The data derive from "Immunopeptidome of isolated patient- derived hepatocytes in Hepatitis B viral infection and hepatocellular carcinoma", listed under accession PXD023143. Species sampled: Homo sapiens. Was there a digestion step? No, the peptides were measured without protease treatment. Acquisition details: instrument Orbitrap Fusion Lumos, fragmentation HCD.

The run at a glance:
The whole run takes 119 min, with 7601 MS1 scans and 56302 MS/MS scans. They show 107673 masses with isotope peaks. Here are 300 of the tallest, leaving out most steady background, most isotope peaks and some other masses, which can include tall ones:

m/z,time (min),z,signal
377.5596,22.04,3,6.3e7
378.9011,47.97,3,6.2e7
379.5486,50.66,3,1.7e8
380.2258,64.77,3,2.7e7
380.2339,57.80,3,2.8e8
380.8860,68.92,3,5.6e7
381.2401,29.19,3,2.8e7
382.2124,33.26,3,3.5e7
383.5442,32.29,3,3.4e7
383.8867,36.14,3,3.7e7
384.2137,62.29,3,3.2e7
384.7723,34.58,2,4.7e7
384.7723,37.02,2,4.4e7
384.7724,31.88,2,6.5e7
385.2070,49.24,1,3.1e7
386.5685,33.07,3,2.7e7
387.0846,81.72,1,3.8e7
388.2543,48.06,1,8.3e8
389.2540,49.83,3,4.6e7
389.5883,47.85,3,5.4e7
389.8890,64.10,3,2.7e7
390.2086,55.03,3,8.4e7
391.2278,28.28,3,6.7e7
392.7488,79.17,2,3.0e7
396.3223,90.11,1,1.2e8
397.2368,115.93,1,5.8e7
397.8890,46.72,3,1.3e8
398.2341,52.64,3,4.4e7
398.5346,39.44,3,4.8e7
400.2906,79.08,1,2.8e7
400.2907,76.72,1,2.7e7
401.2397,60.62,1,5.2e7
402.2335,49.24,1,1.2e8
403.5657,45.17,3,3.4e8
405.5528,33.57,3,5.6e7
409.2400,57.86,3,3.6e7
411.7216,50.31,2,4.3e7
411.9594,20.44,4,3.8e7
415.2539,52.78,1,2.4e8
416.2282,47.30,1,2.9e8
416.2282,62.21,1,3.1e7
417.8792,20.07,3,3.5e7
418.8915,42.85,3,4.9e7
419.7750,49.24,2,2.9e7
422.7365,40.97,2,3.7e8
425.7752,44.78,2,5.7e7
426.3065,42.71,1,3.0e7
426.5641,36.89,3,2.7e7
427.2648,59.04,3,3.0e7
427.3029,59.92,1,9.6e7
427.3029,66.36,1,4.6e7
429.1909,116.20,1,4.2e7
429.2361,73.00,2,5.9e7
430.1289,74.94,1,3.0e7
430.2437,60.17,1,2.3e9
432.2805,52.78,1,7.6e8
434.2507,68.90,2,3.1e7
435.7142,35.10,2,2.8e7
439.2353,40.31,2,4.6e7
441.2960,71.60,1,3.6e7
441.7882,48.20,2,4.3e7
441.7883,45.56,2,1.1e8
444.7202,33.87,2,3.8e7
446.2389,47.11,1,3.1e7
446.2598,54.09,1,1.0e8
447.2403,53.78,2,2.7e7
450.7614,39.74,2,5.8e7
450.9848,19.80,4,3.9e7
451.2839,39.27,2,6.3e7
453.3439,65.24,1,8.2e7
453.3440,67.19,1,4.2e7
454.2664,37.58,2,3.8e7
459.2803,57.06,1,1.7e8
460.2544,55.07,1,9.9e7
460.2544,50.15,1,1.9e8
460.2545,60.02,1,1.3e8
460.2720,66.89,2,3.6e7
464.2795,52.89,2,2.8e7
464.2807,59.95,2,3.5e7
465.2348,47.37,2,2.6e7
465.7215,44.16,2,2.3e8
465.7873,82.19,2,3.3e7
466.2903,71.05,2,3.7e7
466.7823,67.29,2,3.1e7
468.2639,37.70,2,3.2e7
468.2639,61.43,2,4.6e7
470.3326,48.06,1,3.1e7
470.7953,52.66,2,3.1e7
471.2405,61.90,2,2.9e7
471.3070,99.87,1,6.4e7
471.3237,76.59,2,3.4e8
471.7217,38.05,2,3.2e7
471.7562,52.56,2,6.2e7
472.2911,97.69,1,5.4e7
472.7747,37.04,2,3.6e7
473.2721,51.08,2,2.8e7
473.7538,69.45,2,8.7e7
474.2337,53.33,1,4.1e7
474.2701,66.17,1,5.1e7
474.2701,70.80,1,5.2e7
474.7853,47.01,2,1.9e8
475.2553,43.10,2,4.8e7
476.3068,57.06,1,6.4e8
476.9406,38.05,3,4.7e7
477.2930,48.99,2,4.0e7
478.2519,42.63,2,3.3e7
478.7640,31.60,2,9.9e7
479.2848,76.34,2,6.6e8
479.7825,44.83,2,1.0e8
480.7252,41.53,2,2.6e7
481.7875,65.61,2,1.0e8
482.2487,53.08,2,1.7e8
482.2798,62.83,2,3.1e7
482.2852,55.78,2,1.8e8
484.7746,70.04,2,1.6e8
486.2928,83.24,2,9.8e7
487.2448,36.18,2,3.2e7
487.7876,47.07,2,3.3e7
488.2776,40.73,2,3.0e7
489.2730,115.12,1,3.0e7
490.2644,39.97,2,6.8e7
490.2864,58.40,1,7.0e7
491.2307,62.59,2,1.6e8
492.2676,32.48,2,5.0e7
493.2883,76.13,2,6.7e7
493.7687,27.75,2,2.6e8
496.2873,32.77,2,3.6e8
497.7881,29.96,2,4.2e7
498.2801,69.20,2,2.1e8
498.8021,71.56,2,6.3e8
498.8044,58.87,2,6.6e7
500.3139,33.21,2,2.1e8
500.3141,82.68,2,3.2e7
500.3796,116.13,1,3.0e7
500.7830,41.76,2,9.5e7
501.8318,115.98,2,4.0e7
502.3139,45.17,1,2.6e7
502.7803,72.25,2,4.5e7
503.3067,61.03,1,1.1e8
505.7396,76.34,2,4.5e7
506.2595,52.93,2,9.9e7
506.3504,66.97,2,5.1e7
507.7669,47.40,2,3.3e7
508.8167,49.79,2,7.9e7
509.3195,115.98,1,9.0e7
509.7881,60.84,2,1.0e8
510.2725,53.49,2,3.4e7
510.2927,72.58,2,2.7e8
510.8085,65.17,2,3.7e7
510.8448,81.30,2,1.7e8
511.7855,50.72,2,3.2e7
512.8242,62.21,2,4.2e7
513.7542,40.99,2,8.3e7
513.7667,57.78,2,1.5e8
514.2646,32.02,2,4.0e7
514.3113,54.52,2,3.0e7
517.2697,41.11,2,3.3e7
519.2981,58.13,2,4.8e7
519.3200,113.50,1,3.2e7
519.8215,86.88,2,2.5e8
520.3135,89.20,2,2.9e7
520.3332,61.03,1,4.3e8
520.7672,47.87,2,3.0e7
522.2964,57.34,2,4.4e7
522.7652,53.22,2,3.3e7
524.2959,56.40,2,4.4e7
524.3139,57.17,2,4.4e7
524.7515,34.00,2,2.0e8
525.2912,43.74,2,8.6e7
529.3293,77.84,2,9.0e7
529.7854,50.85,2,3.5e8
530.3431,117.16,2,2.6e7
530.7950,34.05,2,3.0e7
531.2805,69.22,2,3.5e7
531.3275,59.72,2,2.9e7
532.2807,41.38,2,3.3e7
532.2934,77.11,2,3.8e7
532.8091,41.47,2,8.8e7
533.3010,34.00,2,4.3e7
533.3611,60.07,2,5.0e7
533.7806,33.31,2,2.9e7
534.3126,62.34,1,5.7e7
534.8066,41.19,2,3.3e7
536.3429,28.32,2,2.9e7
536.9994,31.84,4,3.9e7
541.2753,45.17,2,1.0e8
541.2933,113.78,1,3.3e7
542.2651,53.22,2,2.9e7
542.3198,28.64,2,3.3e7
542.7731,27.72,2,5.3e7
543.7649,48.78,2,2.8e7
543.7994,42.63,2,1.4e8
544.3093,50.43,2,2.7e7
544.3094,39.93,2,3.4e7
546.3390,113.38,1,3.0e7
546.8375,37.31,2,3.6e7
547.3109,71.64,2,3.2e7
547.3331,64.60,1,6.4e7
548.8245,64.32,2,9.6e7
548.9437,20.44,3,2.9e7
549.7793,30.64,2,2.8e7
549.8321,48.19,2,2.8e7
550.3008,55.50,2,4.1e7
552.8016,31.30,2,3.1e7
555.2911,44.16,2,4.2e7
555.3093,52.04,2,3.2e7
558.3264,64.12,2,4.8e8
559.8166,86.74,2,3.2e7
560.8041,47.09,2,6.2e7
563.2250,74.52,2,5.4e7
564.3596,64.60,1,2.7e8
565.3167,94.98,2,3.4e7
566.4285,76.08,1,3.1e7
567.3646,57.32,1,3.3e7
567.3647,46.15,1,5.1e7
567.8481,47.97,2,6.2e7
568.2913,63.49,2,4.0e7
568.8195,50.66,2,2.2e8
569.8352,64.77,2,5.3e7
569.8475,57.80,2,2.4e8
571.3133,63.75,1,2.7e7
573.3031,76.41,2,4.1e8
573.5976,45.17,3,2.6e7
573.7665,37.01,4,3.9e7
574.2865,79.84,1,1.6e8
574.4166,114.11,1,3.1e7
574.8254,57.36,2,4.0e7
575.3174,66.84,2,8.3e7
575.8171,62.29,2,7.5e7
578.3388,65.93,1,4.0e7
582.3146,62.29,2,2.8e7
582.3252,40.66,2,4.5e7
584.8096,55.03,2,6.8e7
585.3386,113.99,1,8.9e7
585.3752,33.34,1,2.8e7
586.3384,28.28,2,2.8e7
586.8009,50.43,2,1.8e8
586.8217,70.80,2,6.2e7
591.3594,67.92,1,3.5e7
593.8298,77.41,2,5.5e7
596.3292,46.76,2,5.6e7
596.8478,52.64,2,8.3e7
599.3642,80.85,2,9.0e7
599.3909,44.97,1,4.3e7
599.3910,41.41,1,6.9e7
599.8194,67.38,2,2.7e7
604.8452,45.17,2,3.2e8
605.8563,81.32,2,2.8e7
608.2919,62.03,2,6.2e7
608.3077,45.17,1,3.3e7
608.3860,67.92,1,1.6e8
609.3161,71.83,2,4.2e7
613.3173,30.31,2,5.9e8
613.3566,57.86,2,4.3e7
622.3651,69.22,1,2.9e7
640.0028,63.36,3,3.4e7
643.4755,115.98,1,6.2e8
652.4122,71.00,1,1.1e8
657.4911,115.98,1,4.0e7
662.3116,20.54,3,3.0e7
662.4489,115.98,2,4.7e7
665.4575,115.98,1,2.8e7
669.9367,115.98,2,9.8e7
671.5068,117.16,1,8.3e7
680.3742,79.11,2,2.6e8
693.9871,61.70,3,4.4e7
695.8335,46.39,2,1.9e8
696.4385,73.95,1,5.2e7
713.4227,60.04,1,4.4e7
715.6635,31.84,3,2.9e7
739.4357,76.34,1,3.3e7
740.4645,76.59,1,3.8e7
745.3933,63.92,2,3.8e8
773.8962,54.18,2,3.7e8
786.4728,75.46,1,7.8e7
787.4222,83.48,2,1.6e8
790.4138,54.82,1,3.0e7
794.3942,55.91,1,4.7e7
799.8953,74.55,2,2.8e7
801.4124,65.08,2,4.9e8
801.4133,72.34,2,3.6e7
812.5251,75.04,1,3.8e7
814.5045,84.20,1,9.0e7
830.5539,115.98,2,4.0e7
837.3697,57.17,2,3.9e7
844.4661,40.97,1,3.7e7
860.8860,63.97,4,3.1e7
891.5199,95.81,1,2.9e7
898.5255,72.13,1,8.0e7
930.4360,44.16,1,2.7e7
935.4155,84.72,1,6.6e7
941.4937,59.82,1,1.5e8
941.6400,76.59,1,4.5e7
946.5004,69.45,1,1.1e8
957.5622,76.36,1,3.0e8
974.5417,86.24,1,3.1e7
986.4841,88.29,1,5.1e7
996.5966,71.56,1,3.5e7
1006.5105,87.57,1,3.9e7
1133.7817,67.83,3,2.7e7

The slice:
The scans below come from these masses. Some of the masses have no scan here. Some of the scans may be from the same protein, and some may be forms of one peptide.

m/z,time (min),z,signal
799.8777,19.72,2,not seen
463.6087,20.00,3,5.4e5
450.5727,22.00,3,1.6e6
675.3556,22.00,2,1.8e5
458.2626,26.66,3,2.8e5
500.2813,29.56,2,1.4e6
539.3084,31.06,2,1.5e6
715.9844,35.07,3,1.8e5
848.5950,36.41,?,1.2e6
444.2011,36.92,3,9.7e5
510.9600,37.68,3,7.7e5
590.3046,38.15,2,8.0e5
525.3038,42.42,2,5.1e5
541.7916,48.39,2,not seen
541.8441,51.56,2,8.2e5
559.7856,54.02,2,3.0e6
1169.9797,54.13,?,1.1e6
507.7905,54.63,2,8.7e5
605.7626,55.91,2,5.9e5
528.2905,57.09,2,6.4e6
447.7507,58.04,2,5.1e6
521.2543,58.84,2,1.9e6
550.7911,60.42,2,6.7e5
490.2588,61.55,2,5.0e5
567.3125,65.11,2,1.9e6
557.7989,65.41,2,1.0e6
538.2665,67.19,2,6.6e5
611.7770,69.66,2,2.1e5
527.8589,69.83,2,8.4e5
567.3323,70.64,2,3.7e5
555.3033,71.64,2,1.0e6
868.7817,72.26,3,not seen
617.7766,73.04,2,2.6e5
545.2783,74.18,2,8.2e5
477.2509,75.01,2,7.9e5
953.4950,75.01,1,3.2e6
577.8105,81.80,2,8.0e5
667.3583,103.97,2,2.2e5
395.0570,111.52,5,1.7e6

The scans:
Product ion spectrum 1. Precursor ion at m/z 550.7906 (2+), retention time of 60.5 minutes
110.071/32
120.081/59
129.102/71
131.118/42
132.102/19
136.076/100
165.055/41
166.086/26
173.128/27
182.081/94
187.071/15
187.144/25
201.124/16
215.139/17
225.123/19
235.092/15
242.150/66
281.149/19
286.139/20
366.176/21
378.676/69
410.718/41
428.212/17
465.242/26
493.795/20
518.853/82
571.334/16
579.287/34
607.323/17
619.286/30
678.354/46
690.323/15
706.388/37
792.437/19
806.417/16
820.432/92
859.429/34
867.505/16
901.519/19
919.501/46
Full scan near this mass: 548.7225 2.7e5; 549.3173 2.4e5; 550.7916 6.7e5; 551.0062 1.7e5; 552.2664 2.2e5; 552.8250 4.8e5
Identified fragments:
imm H	110.071
imm Y	136.076
y1	182.081
b2-NH3	225.123
b2	242.150
y2	281.149
internal LDH	366.176
b7^2	410.718
internal LDHV	465.242
b5	607.323
b6	706.388
a7	792.437
b7	820.432
y7	859.429
b8	919.501
Proposed peptide: LQLDHVNVY (confident, 99%)
From: Ras-associated and pleckstrin homology domains-containing protein 1 (RAPH1, Q70E73)

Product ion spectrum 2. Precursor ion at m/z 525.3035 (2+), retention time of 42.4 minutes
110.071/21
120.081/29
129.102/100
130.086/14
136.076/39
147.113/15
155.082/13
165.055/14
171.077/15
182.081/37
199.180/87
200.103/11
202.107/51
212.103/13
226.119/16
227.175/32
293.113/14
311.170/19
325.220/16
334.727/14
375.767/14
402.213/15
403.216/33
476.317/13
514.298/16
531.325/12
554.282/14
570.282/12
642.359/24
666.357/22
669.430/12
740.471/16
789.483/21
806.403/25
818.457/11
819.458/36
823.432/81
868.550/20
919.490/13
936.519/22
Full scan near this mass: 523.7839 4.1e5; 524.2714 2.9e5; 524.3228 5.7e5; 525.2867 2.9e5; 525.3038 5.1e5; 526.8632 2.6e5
Identified fragments:
imm Y	136.076
y1	182.081
a2	199.180
internal QA	200.103
b2	227.175
y2-NH3	293.113
y7-H2O^2	403.216
b6	669.430
b7	740.471
y7-NH3	806.403
y7	823.432
y8-NH3	919.490
y8	936.519
Proposed peptide: ILSKVQAQY (confident, 99%)
From: Histamine N-methyltransferase (HNMT, P50135)

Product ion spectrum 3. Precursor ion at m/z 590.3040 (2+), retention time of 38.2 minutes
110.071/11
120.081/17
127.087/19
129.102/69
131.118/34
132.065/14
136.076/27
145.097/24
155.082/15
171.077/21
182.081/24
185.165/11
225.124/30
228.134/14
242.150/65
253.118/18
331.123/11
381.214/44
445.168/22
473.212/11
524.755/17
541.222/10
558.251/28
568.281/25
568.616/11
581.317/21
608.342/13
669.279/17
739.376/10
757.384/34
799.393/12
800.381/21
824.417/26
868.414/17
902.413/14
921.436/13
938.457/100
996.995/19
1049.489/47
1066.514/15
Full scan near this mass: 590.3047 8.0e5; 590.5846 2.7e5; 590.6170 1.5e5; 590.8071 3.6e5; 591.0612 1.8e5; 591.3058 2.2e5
Identified fragments:
imm Y	136.076
y1	182.081
b2-NH3	225.124
internal NI	228.134
b2	242.150
y2	253.118
internal NSE	331.123
y3	381.214
internal NSEN	445.168
y9-H2O^2	524.755
y5	608.342
b6-NH3	669.279
b7	799.393
y7	824.417
y8-NH3	921.436
y8	938.457
y9-NH3	1049.489
y9	1066.514
Proposed peptide: IQNSENIKAY (confident, 99%)
From: Rho guanine nucleotide exchange factor 12 (ARHGEF12, Q9NZN5)

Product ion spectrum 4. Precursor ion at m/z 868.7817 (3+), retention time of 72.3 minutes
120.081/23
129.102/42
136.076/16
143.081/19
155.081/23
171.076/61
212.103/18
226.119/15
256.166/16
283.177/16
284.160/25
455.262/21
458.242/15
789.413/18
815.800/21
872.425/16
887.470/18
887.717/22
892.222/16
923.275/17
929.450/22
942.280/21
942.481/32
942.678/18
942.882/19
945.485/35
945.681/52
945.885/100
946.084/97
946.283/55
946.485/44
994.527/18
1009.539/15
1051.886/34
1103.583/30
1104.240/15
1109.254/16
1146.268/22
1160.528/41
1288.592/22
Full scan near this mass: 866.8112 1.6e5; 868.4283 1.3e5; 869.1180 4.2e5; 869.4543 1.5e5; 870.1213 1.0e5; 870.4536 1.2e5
Identified fragments: none made
Proposed peptide: none found

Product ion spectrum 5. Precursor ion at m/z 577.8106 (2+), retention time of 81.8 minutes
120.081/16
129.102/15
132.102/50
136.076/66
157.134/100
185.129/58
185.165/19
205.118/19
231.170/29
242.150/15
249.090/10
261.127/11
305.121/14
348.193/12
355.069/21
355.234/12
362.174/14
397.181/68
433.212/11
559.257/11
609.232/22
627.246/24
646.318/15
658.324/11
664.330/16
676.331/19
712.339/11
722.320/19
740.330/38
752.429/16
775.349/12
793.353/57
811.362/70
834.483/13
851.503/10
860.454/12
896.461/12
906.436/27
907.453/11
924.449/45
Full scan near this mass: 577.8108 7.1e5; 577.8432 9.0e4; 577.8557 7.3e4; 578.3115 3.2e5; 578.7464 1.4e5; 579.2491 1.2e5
Identified fragments:
y1	132.102
imm Y	136.076
a2	157.134
b2	185.129
y2	231.170
internal TM(ox)	249.090
internal M(ox)L	261.127
b3	348.193
internal TM(ox)L	362.174
internal ATM(ox)L	433.212
b7-H2O	646.318
b7	664.330
b8-H2O	793.353
b8	811.362
b9-CH4SO	860.454
b9-H2O	906.436
b9	924.449
Proposed peptide: ALYGSATM(ox)LVL (confident, 99%)
From: Fructose-1,6-bisphosphatase 1 (FBP1, P09467)

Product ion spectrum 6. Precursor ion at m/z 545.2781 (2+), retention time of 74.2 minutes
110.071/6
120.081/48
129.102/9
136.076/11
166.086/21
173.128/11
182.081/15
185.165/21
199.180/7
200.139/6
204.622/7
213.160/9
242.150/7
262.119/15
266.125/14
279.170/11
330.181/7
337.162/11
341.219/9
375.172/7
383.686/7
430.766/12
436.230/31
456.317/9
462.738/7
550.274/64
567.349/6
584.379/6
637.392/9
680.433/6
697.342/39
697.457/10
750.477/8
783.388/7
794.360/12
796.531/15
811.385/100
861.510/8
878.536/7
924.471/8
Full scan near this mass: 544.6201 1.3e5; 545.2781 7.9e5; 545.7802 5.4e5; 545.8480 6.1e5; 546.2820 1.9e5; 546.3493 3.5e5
Identified fragments:
imm H	110.071
imm F	120.081
y1	166.086
internal NF	262.119
b2	266.125
y2	279.170
b3	337.162
b4	436.230
b8^2	462.738
b5	550.274
b6	697.342
a7	783.388
b7-NH3	794.360
b7	811.385
b8	924.471
Proposed peptide: HQAVNFNIF (confident, 99%)
From: Dihydropyrimidinase (DPYS, Q14117)
Likely co-fragmented peptide: VLQITKIIY (2+, m/z 545.85): y1 182.081, b2 213.160, b3 341.219, y5 637.392, y6 750.477, b7 796.531, y7 878.536

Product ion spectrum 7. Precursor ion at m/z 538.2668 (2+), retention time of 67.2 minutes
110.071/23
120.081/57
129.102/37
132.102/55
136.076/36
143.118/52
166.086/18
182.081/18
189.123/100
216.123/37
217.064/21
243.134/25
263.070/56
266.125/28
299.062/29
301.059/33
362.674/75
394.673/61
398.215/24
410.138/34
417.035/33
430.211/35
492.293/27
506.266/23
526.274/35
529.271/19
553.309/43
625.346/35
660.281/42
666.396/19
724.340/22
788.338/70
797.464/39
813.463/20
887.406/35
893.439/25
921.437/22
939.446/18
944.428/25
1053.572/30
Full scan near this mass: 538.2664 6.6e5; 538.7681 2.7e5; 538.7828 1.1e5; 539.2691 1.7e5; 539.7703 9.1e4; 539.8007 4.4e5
Identified fragments:
imm H	110.071
imm F	120.081
y1	132.102
y2	189.123
b2	263.070
internal HQ	266.125
b6^2	394.673
b3	410.138
p-CH4SO^2	506.266
internal FIHQ	526.274
y5	553.309
b5	660.281
y6	666.396
b6-CH4SO	724.340
b6	788.338
y7	813.463
b7	887.406
b8	944.428
Proposed peptide: M(ox)DFIHQVGL (confident, 99%)
From: Nuclear pore complex protein Nup133 (NUP133, Q8WUM0)

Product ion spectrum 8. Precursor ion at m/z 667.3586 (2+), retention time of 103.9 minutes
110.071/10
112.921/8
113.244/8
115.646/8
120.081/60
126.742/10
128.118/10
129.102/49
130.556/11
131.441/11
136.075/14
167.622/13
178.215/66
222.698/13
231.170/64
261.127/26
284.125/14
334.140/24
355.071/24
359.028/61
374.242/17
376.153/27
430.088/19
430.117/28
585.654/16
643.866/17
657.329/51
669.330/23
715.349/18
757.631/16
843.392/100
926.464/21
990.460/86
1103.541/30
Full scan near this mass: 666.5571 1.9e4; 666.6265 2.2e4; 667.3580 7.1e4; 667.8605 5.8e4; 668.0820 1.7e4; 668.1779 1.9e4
Identified fragments:
imm F	120.081
y2	231.170
b2	261.127
internal DPA	284.125
internal GEF	334.140
internal FIL	374.242
b3	376.153
b6	657.329
b8	843.392
b9-CH4SO	926.464
b9	990.460
b10	1103.541
Proposed peptide: M(ox)LDPAIGEFILV (probable, 95%)
From: Fructose-1,6-bisphosphatase 1 (FBP1, P09467)

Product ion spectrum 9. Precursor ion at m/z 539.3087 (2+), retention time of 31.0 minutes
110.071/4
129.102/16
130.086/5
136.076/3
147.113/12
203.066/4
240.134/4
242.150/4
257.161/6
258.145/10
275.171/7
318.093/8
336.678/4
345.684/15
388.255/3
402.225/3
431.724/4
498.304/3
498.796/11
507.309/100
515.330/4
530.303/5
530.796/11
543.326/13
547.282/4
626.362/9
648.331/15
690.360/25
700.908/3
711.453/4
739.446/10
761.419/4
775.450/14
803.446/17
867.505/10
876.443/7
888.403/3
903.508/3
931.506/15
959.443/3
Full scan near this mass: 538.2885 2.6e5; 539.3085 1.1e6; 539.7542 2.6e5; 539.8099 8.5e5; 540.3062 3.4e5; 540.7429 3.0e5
Identified fragments:
y1-H2O	129.102
y1-NH3	130.086
y1	147.113
y2-H2O	257.161
y2-NH3	258.145
y2	275.171
b6-H2O^2	336.678
b6^2	345.684
y3	388.255
b7^2	402.225
p-CH4SO^2	507.309
a5	515.330
p-H2O^2	530.303
p-NH3^2	530.796
b5	543.326
b6-CH4SO	626.362
b6	690.360
b7-CH4SO	739.446
a7	775.450
b7	803.446
b8-CH4SO	867.505
a8	903.508
b8	931.506
Proposed peptide: RTATIM(ox)IQK (confident, 99%)
From: Unconventional myosin-Vb (MYO5B, Q9ULV0)

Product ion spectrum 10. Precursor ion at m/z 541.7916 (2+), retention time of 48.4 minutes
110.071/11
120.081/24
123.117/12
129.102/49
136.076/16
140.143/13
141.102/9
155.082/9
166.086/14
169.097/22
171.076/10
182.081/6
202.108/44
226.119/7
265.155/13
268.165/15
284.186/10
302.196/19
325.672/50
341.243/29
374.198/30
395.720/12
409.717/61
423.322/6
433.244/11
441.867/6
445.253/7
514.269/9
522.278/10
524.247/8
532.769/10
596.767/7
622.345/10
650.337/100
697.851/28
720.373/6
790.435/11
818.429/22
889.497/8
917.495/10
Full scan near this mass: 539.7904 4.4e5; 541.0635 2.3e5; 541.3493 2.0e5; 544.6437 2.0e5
Identified fragments:
imm H	110.071
imm F	120.081
internal PA-CO	141.102
y1	166.086
internal PA	169.097
internal QP	226.119
y2	265.155
internal PAV	268.165
b5^2	325.672
b6^2	374.198
b7^2	409.717
y4	433.244
b4	522.278
a5	622.345
b5	650.337
a7	790.435
b7	818.429
a8	889.497
b8	917.495
Proposed peptide: RDHLQPAVF (confident, 99%)
From: Vimentin-type intermediate filament-associated coiled-coil protein (VMAC, Q2NL98)

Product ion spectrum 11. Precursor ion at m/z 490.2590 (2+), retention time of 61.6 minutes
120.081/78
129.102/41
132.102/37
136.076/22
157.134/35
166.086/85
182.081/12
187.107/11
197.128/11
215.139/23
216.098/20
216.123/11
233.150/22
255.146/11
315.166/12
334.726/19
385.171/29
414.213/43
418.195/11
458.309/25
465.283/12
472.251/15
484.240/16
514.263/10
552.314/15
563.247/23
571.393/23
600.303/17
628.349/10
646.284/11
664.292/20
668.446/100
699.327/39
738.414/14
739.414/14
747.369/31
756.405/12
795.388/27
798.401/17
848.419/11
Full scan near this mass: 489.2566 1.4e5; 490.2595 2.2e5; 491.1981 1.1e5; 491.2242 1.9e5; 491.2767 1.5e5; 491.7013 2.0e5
Identified fragments:
imm F	120.081
y1	132.102
a2	157.134
y2-H2O	215.139
y2	233.150
b6	600.303
b7	747.369
y7	795.388
b8	848.419
Proposed peptide: ALKDGDFTL (likely, 70%); else SLLNGDFTI (unlikely, 15%)
The fragments do not clearly separate these candidates.
From: Glutathione S-transferase theta-1 (GSTT1, P30711), if the peptide is right

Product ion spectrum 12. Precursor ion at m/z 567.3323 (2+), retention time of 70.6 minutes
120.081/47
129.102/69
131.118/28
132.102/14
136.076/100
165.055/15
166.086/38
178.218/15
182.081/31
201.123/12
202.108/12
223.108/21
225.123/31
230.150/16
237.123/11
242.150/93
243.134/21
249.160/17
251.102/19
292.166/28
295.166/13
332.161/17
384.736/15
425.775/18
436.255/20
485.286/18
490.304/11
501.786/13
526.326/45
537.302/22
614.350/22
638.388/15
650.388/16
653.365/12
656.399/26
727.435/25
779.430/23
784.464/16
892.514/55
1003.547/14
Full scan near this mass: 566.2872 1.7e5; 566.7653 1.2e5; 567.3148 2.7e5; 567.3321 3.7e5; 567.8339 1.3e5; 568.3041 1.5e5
Identified fragments:
imm F	120.081
y1	166.086
b2-NH3	225.123
y2	237.123
b2	242.150
y4	436.255
y9-H2O^2	501.786
y5	537.302
y6	650.388
y7	779.430
y8	892.514
y9-NH3	1003.547
Proposed peptide: IQIELTKAAF (confident, 99%)
From: WD repeat-containing protein 75 (WDR75, Q8IWA0)

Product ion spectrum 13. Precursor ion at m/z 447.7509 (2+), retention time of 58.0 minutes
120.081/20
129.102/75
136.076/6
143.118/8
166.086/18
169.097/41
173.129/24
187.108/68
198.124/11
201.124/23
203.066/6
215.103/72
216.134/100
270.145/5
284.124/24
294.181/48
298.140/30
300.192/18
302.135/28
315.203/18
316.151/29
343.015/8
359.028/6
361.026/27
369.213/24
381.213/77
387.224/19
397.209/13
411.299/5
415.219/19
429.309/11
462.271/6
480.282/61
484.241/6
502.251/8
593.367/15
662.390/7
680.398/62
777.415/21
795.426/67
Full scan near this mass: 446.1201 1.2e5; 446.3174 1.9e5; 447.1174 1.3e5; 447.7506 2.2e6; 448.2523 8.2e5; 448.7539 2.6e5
Identified fragments:
imm F	120.081
y1	166.086
internal SL-CO	173.129
a2	187.108
internal SK-H2O	198.124
internal SL	201.124
internal DS	203.066
b2	215.103
internal SK	216.134
b3-H2O	284.124
y2	294.181
internal DSL-H2O	298.140
internal SLV	300.192
b3	302.135
internal VSK	315.203
internal DSL	316.151
y3	381.213
a4	387.224
b4-H2O	397.209
b4	415.219
y4-H2O	462.271
y4	480.282
y5	593.367
y6-H2O	662.390
y6	680.398
y7-H2O	777.415
y7	795.426
Proposed peptide: VDSLVSKF (confident, 99%)
From: Ras-associated and pleckstrin homology domains-containing protein 1 (RAPH1, Q70E73)

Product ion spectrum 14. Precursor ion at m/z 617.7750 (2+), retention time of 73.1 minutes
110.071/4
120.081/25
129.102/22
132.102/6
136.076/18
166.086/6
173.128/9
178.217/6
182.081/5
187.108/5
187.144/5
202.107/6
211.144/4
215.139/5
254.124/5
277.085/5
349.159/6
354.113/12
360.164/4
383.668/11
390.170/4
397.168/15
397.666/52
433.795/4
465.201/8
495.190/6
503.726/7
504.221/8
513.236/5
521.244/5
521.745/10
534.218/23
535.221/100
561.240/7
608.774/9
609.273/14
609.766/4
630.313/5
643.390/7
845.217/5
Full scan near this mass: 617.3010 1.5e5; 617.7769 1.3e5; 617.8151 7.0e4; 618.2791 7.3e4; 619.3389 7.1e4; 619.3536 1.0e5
Identified fragments: none made
Proposed peptide: no peptide assigned

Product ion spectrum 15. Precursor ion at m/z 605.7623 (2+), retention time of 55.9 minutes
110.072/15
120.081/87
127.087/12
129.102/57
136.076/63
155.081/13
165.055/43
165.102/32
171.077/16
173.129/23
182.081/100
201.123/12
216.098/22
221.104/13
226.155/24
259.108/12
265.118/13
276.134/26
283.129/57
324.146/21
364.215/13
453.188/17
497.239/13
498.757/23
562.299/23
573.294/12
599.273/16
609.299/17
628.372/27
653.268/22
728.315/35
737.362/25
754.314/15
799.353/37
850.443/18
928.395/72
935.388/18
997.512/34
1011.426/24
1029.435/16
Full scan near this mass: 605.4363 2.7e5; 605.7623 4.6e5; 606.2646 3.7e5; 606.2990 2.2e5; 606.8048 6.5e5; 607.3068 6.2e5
Identified fragments:
imm H	110.072
imm F	120.081
imm Y	136.076
y1	182.081
b2-NH3	259.108
y2-H2O	265.118
b2	276.134
y2	283.129
internal WH	324.146
internal WHE	453.188
b4	599.273
b5	728.315
b6	799.353
b7	928.395
y7	935.388
b8-H2O	1011.426
b8	1029.435
Proposed peptide: FQWHEAETY (confident, 99%)
From: Macrophage mannose receptor 1 (MRC1, P22897)

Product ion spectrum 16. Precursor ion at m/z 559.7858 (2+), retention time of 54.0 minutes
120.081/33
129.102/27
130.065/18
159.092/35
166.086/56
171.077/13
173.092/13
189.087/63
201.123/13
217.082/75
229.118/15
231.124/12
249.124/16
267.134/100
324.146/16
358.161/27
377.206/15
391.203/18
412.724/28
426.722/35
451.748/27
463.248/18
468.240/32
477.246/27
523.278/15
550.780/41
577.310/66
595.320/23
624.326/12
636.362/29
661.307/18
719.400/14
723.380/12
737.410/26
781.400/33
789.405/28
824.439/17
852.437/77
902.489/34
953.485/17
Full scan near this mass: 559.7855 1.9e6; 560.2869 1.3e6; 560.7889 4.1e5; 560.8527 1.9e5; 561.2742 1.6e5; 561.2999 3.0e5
Identified fragments:
imm F	120.081
imm W	159.092
y1	166.086
internal AT	173.092
a2	189.087
b2	217.082
y2-H2O	249.124
y2	267.134
internal HW	324.146
b6^2	391.203
b7^2	426.722
y7^2	451.748
b8-H2O^2	468.240
b8^2	477.246
internal KHWA	523.278
p-H2O^2	550.780
b5-H2O	577.310
b5	595.320
y5	661.307
b6	781.400
y6	789.405
a7	824.439
b7	852.437
y7	902.489
b8	953.485
Proposed peptide: SELKHWATF (confident, 99%)
From: Sialidase-3 (NEU3, Q9UQ49)

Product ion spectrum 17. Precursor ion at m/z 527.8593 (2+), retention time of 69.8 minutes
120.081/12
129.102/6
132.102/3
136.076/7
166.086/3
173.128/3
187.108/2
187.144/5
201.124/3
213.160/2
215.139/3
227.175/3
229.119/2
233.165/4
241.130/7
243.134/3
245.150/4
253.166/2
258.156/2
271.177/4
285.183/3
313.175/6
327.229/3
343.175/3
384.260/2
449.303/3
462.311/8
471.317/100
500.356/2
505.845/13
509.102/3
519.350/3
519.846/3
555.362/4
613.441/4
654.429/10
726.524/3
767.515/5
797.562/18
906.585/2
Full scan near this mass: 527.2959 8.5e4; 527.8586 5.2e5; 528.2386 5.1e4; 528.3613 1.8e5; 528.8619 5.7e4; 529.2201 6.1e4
Identified fragments:
y1	132.102
b2-NH3	241.130
b2	258.156
y2-NH3	271.177
b7^2	384.260
b8^2	462.311
y4	500.356
p-NH3^2	519.350
b5	555.362
y5	613.441
b6	654.429
y6	726.524
b7	767.515
y7	797.562
b8-NH3	906.585
Proposed peptide: TRALLVLRL (confident, 99%)
From: Hydroxyproline dehydrogenase (PRODH2, Q9UF12)

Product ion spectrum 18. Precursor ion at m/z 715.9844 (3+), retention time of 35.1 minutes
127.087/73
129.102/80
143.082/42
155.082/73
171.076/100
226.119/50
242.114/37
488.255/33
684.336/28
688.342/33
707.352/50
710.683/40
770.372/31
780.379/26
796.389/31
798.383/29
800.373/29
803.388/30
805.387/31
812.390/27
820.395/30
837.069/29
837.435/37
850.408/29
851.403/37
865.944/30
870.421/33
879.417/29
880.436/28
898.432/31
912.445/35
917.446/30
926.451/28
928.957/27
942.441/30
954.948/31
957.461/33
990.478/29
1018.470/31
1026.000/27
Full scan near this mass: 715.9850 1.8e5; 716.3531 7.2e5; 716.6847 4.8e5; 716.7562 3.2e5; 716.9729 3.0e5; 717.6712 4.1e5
Identified fragments: none made
Proposed peptide: no reliable match

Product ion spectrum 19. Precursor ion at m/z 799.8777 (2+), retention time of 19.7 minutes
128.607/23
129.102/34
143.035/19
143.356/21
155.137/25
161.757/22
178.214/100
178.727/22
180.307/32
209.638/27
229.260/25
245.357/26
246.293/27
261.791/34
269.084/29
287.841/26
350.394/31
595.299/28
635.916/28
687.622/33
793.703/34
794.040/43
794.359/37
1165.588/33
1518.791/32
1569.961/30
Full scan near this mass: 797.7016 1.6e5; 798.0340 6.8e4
Identified fragments: none made
Proposed peptide: no peptide assigned

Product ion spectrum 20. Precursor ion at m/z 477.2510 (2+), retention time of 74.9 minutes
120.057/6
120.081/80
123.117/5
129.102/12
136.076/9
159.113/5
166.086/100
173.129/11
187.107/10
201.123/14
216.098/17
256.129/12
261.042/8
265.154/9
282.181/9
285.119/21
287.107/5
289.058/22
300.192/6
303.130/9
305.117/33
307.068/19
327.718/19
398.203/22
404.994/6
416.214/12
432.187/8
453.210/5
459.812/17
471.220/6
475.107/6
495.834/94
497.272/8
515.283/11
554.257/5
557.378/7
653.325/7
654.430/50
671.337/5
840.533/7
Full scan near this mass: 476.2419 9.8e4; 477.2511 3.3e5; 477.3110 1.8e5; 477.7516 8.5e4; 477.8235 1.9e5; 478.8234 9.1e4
Identified fragments:
imm F	120.081
internal VS-CO	159.113
y1	166.086
internal SI-CO	173.129
internal VS	187.107
internal SI	201.123
b2	216.098
y2	265.154
internal SIV-H2O	282.181
b3-H2O	285.119
internal SIV	300.192
b3	303.130
b4-H2O	398.203
b4	416.214
b5-H2O	497.272
b5	515.283
b7-H2O	671.337
Proposed peptide: SQSIVSSVF (confident, 99%)
From: Ras-associated and pleckstrin homology domains-containing protein 1 (RAPH1, Q70E73)

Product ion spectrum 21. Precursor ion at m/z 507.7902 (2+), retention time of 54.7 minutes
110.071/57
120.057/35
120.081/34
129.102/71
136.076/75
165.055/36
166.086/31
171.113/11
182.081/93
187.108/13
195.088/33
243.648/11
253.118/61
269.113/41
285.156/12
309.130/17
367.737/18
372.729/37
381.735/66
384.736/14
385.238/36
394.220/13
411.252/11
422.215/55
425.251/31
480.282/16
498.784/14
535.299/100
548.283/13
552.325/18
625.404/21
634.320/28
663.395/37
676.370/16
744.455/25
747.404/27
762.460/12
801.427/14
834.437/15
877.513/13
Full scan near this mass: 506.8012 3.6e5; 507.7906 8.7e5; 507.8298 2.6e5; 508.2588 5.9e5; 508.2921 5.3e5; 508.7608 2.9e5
Identified fragments:
imm H	110.071
imm F	120.081
y1	166.086
internal VS	187.108
b2	195.088
y2	253.118
internal GNI	285.156
b3	309.130
b7-H2O^2	372.729
b7^2	381.735
a4	394.220
b4	422.215
b8^2	425.251
y4	480.282
p-H2O^2	498.784
b5	535.299
b6	663.395
b7-H2O	744.455
b7	762.460
y8	877.513
Proposed peptide: HGNIIKVSF (confident, 99%)
From: TATA-binding protein-associated factor 2N (TAF15, Q92804)

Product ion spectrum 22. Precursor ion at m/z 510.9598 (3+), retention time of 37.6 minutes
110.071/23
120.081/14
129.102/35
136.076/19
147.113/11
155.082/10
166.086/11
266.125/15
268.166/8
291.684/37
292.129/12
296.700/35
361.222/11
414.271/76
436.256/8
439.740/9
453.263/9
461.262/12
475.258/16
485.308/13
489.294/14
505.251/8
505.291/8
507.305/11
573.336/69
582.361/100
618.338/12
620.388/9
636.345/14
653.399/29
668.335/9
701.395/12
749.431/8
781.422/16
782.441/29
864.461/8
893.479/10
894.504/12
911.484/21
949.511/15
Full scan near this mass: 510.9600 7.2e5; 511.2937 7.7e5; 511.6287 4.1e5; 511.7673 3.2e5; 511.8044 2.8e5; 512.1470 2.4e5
Identified fragments:
imm H	110.071
y1-H2O	129.102
y1	147.113
internal PG	155.082
b2	266.125
internal PGI	268.166
y6^2	291.684
y4	414.271
internal PAPGI	436.256
b7^2	439.740
b8^2	475.258
y5	485.308
b4-H2O	489.294
b4	507.305
y6	582.361
b5	620.388
b12^2	636.345
y7	653.399
b6	749.431
y8	782.441
y9-H2O	893.479
y9	911.484
b8	949.511
Proposed peptide: HQKIIEEAPAPGIK (confident, 99%)
From: Methylcrotonoyl-CoA carboxylase subunit alpha, mitochondrial (MCCC1, Q96RQ3)

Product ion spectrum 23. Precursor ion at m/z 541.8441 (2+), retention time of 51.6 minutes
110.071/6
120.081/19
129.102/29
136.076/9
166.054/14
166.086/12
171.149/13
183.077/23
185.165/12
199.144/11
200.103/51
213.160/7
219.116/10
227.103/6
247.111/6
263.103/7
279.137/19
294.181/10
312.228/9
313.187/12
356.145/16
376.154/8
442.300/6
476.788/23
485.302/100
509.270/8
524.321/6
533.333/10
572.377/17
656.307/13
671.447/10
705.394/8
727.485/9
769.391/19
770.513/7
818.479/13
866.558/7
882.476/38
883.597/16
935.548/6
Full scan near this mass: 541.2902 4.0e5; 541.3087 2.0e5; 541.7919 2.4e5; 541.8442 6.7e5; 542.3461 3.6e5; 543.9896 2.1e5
Identified fragments:
b2-NH3	183.077
b2	200.103
y7^2	442.300
p-NH3^2	533.333
y6	727.485
y7-NH3	866.558
y7	883.597
Proposed peptide: AQRILRVNL (likely, 65%); else AGARLLRVQV (unlikely, 25%)
The fragments do not clearly separate these candidates.
From: Coiled-coil domain-containing protein 71 (CCDC71, Q8IV32), if the peptide is right

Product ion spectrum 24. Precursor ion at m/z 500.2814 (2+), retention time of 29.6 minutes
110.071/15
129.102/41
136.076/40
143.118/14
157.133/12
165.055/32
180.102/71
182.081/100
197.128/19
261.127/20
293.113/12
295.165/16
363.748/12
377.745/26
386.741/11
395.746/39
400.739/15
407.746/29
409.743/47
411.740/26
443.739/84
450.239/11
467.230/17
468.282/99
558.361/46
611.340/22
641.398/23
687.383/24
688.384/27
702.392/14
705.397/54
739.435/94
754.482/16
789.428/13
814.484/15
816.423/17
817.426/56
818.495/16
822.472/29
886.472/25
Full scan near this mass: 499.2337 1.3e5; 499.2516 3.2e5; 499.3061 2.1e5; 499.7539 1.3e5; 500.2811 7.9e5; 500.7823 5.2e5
Identified fragments:
imm Y	136.076
y1	182.081
b2-CH4SO	197.128
b2	261.127
y2	295.165
b7-H2O^2	400.739
b7^2	409.743
y7-CH4SO^2	411.740
y7^2	443.739
p-CH4SO^2	468.282
y5	611.340
b6-CH4SO	641.398
b6-H2O	687.383
b6	705.397
y6	739.435
b7-CH4SO	754.482
y7-CH4SO	822.472
y7	886.472
Proposed peptide: IM(ox)KKTSLY (possible, 50%); else IM(ox)KKTSIY (possible, 50%)
I/L variants: identical fragment masses.
From: Centrin-1 (CETN1, Q12798) (or a close relative)

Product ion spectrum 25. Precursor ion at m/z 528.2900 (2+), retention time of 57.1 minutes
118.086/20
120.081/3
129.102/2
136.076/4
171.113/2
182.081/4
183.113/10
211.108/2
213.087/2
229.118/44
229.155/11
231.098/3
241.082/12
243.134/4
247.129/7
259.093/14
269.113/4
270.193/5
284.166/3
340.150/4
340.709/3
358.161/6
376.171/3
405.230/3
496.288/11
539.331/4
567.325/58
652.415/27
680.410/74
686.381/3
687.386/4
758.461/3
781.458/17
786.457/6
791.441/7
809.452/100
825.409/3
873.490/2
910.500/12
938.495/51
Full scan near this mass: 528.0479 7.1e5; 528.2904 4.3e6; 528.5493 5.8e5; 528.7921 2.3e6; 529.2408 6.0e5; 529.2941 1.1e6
Identified fragments:
y1	118.086
y2-H2O	229.118
internal EE-CO	231.098
internal EE-H2O	241.082
internal IE	243.134
y2	247.129
internal EE	259.093
b2	270.193
b5^2	284.166
b6^2	340.709
y3-H2O	358.161
y3	376.171
b7^2	405.230
b4	496.288
a5	539.331
b5	567.325
a6	652.415
b6	680.410
a7	781.458
b7-H2O	791.441
b7	809.452
a8	910.500
b8	938.495
Proposed peptide: RLPEAIEEV (confident, 99%)
From: Glyoxylate reductase/hydroxypyruvate reductase (GRHPR, Q9UBQ7)

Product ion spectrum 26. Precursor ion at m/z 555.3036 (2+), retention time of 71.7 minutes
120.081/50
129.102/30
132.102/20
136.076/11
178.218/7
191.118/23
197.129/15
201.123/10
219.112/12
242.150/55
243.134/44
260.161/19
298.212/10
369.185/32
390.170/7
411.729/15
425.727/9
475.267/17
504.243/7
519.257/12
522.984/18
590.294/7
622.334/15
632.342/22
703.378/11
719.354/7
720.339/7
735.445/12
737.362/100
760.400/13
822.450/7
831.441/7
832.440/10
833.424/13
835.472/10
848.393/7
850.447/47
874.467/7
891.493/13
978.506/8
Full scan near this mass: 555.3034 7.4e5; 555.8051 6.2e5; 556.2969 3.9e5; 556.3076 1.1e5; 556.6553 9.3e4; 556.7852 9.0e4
Identified fragments:
imm F	120.081
y1	132.102
a2	191.118
b2	219.112
y2-H2O	242.150
y2-NH3	243.134
y2	260.161
b6^2	369.185
b7^2	425.727
b4	475.267
internal QFDI	504.243
internal KQFD	519.257
b5	622.334
b6-H2O	719.354
b6-NH3	720.339
b6	737.362
a7	822.450
b7-H2O	832.440
b7-NH3	833.424
b7	850.447
y7-NH3	874.467
y7	891.493
b8	978.506
Proposed peptide: FAKQFDIQL (confident, 99%)
From: Glutamate--cysteine ligase regulatory subunit (GCLM, P48507)

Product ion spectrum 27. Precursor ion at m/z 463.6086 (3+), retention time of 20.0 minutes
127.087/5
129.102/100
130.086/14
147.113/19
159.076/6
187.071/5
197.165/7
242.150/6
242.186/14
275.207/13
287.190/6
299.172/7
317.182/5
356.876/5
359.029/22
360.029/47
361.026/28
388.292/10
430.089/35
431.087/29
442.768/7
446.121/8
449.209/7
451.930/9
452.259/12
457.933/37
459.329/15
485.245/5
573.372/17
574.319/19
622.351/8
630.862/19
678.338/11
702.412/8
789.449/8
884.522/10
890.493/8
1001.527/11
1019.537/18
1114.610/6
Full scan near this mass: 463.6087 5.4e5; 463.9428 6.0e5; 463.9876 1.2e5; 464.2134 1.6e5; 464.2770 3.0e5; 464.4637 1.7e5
Identified fragments:
y1-H2O	129.102
y1-NH3	130.086
y1	147.113
b2	242.186
y2	275.207
y5^2	287.190
internal NAL	299.172
y3	388.292
p-NH3^3	457.933
y4	459.329
y5	573.372
y10^2	574.319
y11-NH3^2	622.351
y11^2	630.862
y6	702.412
y7	789.449
y8	890.493
b9	1001.527
y9	1019.537
b10	1114.610
Proposed peptide: KLKETSENALKK (confident, 99%)
From: Heat shock 70 kDa protein 4L (HSPA4L, O95757)

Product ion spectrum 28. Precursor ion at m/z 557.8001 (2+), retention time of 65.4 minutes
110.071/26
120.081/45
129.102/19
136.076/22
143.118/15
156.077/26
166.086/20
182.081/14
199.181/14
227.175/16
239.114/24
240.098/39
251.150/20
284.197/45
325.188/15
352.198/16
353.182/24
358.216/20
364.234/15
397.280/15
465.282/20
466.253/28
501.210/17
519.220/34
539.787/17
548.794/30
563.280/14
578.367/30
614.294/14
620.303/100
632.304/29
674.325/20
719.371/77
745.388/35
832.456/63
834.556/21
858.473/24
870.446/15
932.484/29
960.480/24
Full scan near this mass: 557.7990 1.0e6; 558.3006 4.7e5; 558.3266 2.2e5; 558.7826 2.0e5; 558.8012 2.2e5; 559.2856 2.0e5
Identified fragments:
imm H	110.071
imm F	120.081
y1	166.086
internal IL-CO	199.181
internal IL	227.175
b2-H2O	239.114
b2-NH3	240.098
internal LH	251.150
b3-H2O	352.198
b3-NH3	353.182
b6-H2O^2	358.216
internal LLH	364.234
b4-H2O	465.282
b8-H2O^2	466.253
y4-H2O	501.210
y4	519.220
p-H2O^2	548.794
b5-H2O	578.367
y5-H2O	614.294
y5	632.304
y6	745.388
y7	858.473
b8-NH3	932.484
Proposed peptide: QQILLHTDF (confident, 99%)
From: Cytochrome P450 4F11 (CYP4F11, Q9HBI6)

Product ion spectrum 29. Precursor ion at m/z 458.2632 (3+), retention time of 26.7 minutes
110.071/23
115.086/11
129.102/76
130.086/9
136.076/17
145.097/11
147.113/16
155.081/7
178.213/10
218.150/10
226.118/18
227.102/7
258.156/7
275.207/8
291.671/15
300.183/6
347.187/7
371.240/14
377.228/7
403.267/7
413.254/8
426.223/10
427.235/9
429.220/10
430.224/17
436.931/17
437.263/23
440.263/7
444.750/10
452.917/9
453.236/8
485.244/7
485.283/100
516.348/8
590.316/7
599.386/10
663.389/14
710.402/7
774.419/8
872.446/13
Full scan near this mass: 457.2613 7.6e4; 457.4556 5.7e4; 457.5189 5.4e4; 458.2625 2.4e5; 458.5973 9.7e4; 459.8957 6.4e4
Identified fragments:
y1-H2O	129.102
y1-NH3	130.086
y1	147.113
internal PQ	226.118
b2	258.156
y2	275.207
b5^2	291.671
b6-NH3^2	347.187
b3	371.240
y3	403.267
b7^2	429.220
p-CH4SO^3	436.931
p-CH4SO^3 iso1	437.263
y7^2	444.750
b4	485.283
y4	516.348
y5-CH4SO	599.386
y5	663.389
y6-NH3	774.419
Proposed peptide: RTLNPQM(ox)LQKK (confident, 99%)
From: Protein SDA1 homolog (SDAD1, Q9NVU7)

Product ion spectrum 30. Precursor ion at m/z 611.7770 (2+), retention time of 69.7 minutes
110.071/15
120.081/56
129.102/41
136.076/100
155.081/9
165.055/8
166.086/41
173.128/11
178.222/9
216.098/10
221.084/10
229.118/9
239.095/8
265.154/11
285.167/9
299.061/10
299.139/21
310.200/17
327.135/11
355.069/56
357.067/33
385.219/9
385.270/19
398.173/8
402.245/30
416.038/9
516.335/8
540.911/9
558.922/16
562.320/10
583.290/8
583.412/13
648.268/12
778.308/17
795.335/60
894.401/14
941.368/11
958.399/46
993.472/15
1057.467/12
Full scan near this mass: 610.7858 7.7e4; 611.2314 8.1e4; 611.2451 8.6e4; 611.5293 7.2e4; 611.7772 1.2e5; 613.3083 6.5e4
Identified fragments:
imm F	120.081
imm Y	136.076
y1	166.086
y2	265.154
b6^2	398.173
b5	648.268
b6-NH3	778.308
b6	795.335
b7-CH4SO	894.401
b7-NH3	941.368
b7	958.399
b8-CH4SO	993.472
b8	1057.467
Proposed peptide: KEM(ox)ENFYVF (confident, 99%)
From: Amphoterin-induced protein 2 (AMIGO2, Q86SJ2)

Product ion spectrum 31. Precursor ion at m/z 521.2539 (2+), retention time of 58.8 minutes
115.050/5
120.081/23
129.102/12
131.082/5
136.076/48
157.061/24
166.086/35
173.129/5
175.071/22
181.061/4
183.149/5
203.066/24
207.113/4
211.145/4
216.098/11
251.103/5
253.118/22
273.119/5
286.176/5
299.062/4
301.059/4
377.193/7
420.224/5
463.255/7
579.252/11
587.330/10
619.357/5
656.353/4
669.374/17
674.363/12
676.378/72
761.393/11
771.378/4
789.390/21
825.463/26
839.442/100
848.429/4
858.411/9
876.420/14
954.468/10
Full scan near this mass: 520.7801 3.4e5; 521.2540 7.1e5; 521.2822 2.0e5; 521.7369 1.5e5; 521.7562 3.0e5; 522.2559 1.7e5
Identified fragments:
imm F	120.081
imm Y	136.076
y1	166.086
a2	175.071
internal PL-CO	183.149
b2	203.066
internal PL	211.145
y2	253.118
internal YGR	377.193
y7^2	420.224
y4	463.255
b5	579.252
y5	619.357
y6	676.378
a7	761.393
b7-H2O	771.378
b7	789.390
y7	839.442
a8	848.429
b8-H2O	858.411
b8	876.420
y8	954.468
Proposed peptide: SDYGRPLSF (confident, 99%)
From: Phosphatidylinositol 3,4,5-trisphosphate 5-phosphatase 2 (INPPL1, O15357)

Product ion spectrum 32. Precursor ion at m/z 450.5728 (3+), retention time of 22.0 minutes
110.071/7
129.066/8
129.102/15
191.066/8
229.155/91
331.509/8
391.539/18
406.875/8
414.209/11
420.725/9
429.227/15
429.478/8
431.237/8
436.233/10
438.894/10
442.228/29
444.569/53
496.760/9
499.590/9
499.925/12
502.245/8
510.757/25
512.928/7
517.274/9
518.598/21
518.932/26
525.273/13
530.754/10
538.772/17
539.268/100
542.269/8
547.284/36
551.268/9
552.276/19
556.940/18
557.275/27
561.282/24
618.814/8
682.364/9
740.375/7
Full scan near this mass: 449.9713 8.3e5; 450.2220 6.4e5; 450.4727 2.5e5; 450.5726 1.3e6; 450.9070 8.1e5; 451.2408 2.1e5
Identified fragments:
imm H	110.071
y2	229.155
b4	414.209
b8^2	442.228
p-H2O^3	444.569
b9-NH3^2	502.245
b9^2	510.757
b5	542.269
b10-H2O^2	552.276
b10^2	561.282
Proposed peptide: REGAQANRHTPL (probable, 90%)
From: Methylcrotonoyl-CoA carboxylase subunit alpha, mitochondrial (MCCC1, Q96RQ3)

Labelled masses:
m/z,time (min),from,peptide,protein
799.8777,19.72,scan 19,unassigned,-
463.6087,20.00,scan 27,KLKETSENALKK,HSPA4L
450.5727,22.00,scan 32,REGAQANRHTPL,MCCC1
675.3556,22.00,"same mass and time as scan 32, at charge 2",REGAQANRHTPL,MCCC1
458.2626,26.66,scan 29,RTLNPQM(ox)LQKK,SDAD1
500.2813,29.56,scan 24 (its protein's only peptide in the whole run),IM(ox)KKTSLY (I or L uncertain),CETN1 (or a close relative) (rests on one peptide)
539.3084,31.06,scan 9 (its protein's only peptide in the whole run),RTATIM(ox)IQK,MYO5B (rests on one peptide)
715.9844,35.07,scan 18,unassigned,-
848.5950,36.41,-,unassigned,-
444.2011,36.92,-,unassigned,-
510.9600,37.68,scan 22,HQKIIEEAPAPGIK,MCCC1
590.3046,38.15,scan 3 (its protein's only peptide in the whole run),IQNSENIKAY,ARHGEF12 (rests on one peptide)
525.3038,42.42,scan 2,ILSKVQAQY,HNMT
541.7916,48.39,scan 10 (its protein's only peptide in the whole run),RDHLQPAVF,VMAC (rests on one peptide)
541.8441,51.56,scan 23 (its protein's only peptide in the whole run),AQRILRVNL (uncertain),"CCDC71, if the peptide is right (rests on one peptide)"
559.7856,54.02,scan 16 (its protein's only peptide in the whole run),SELKHWATF,NEU3 (rests on one peptide)
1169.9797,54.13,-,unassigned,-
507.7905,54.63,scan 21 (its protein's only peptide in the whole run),HGNIIKVSF,TAF15 (rests on one peptide)
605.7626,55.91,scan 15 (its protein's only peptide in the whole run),FQWHEAETY,MRC1 (rests on one peptide)
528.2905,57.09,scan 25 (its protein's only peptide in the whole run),RLPEAIEEV,GRHPR (rests on one peptide)
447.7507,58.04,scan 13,VDSLVSKF,RAPH1
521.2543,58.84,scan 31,SDYGRPLSF,INPPL1
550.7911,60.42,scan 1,LQLDHVNVY,RAPH1
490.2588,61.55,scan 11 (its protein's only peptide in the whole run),ALKDGDFTL (uncertain),"GSTT1, if the peptide is right (rests on one peptide)"
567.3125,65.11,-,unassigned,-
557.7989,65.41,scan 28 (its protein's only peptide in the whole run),QQILLHTDF,CYP4F11 (rests on one peptide)
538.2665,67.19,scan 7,M(ox)DFIHQVGL,NUP133
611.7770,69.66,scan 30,KEM(ox)ENFYVF,AMIGO2
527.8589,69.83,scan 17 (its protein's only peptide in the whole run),TRALLVLRL,PRODH2 (rests on one peptide)
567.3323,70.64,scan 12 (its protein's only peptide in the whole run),IQIELTKAAF,WDR75 (rests on one peptide)
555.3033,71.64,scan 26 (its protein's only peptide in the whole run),FAKQFDIQL,GCLM (rests on one peptide)
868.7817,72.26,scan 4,unassigned,-
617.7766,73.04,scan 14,unassigned,-
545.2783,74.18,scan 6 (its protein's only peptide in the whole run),HQAVNFNIF,DPYS (rests on one peptide)
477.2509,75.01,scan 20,SQSIVSSVF,RAPH1
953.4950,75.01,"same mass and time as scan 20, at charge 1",SQSIVSSVF,RAPH1
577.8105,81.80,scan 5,ALYGSATM(ox)LVL,FBP1
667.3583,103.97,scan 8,M(ox)LDPAIGEFILV,FBP1
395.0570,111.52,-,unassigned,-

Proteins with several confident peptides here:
- Scans 1, 13 and 20: 3 peptides of Ras-associated and pleckstrin homology domains-containing protein 1 (RAPH1, Q70E73). These scans cover residues 443-451, 569-577 and 997-1004 of its 1250 residues.
- Scans 5 and 8: 2 peptides of Fructose-1,6-bisphosphatase 1 (FBP1, P09467). These scans cover residues 166-176 and 186-197 of its 338 residues.
- Scans 22 and 32: 2 peptides of Methylcrotonoyl-CoA carboxylase subunit alpha, mitochondrial (MCCC1, Q96RQ3). These scans cover residues 282-295 and 700-711 of its 725 residues.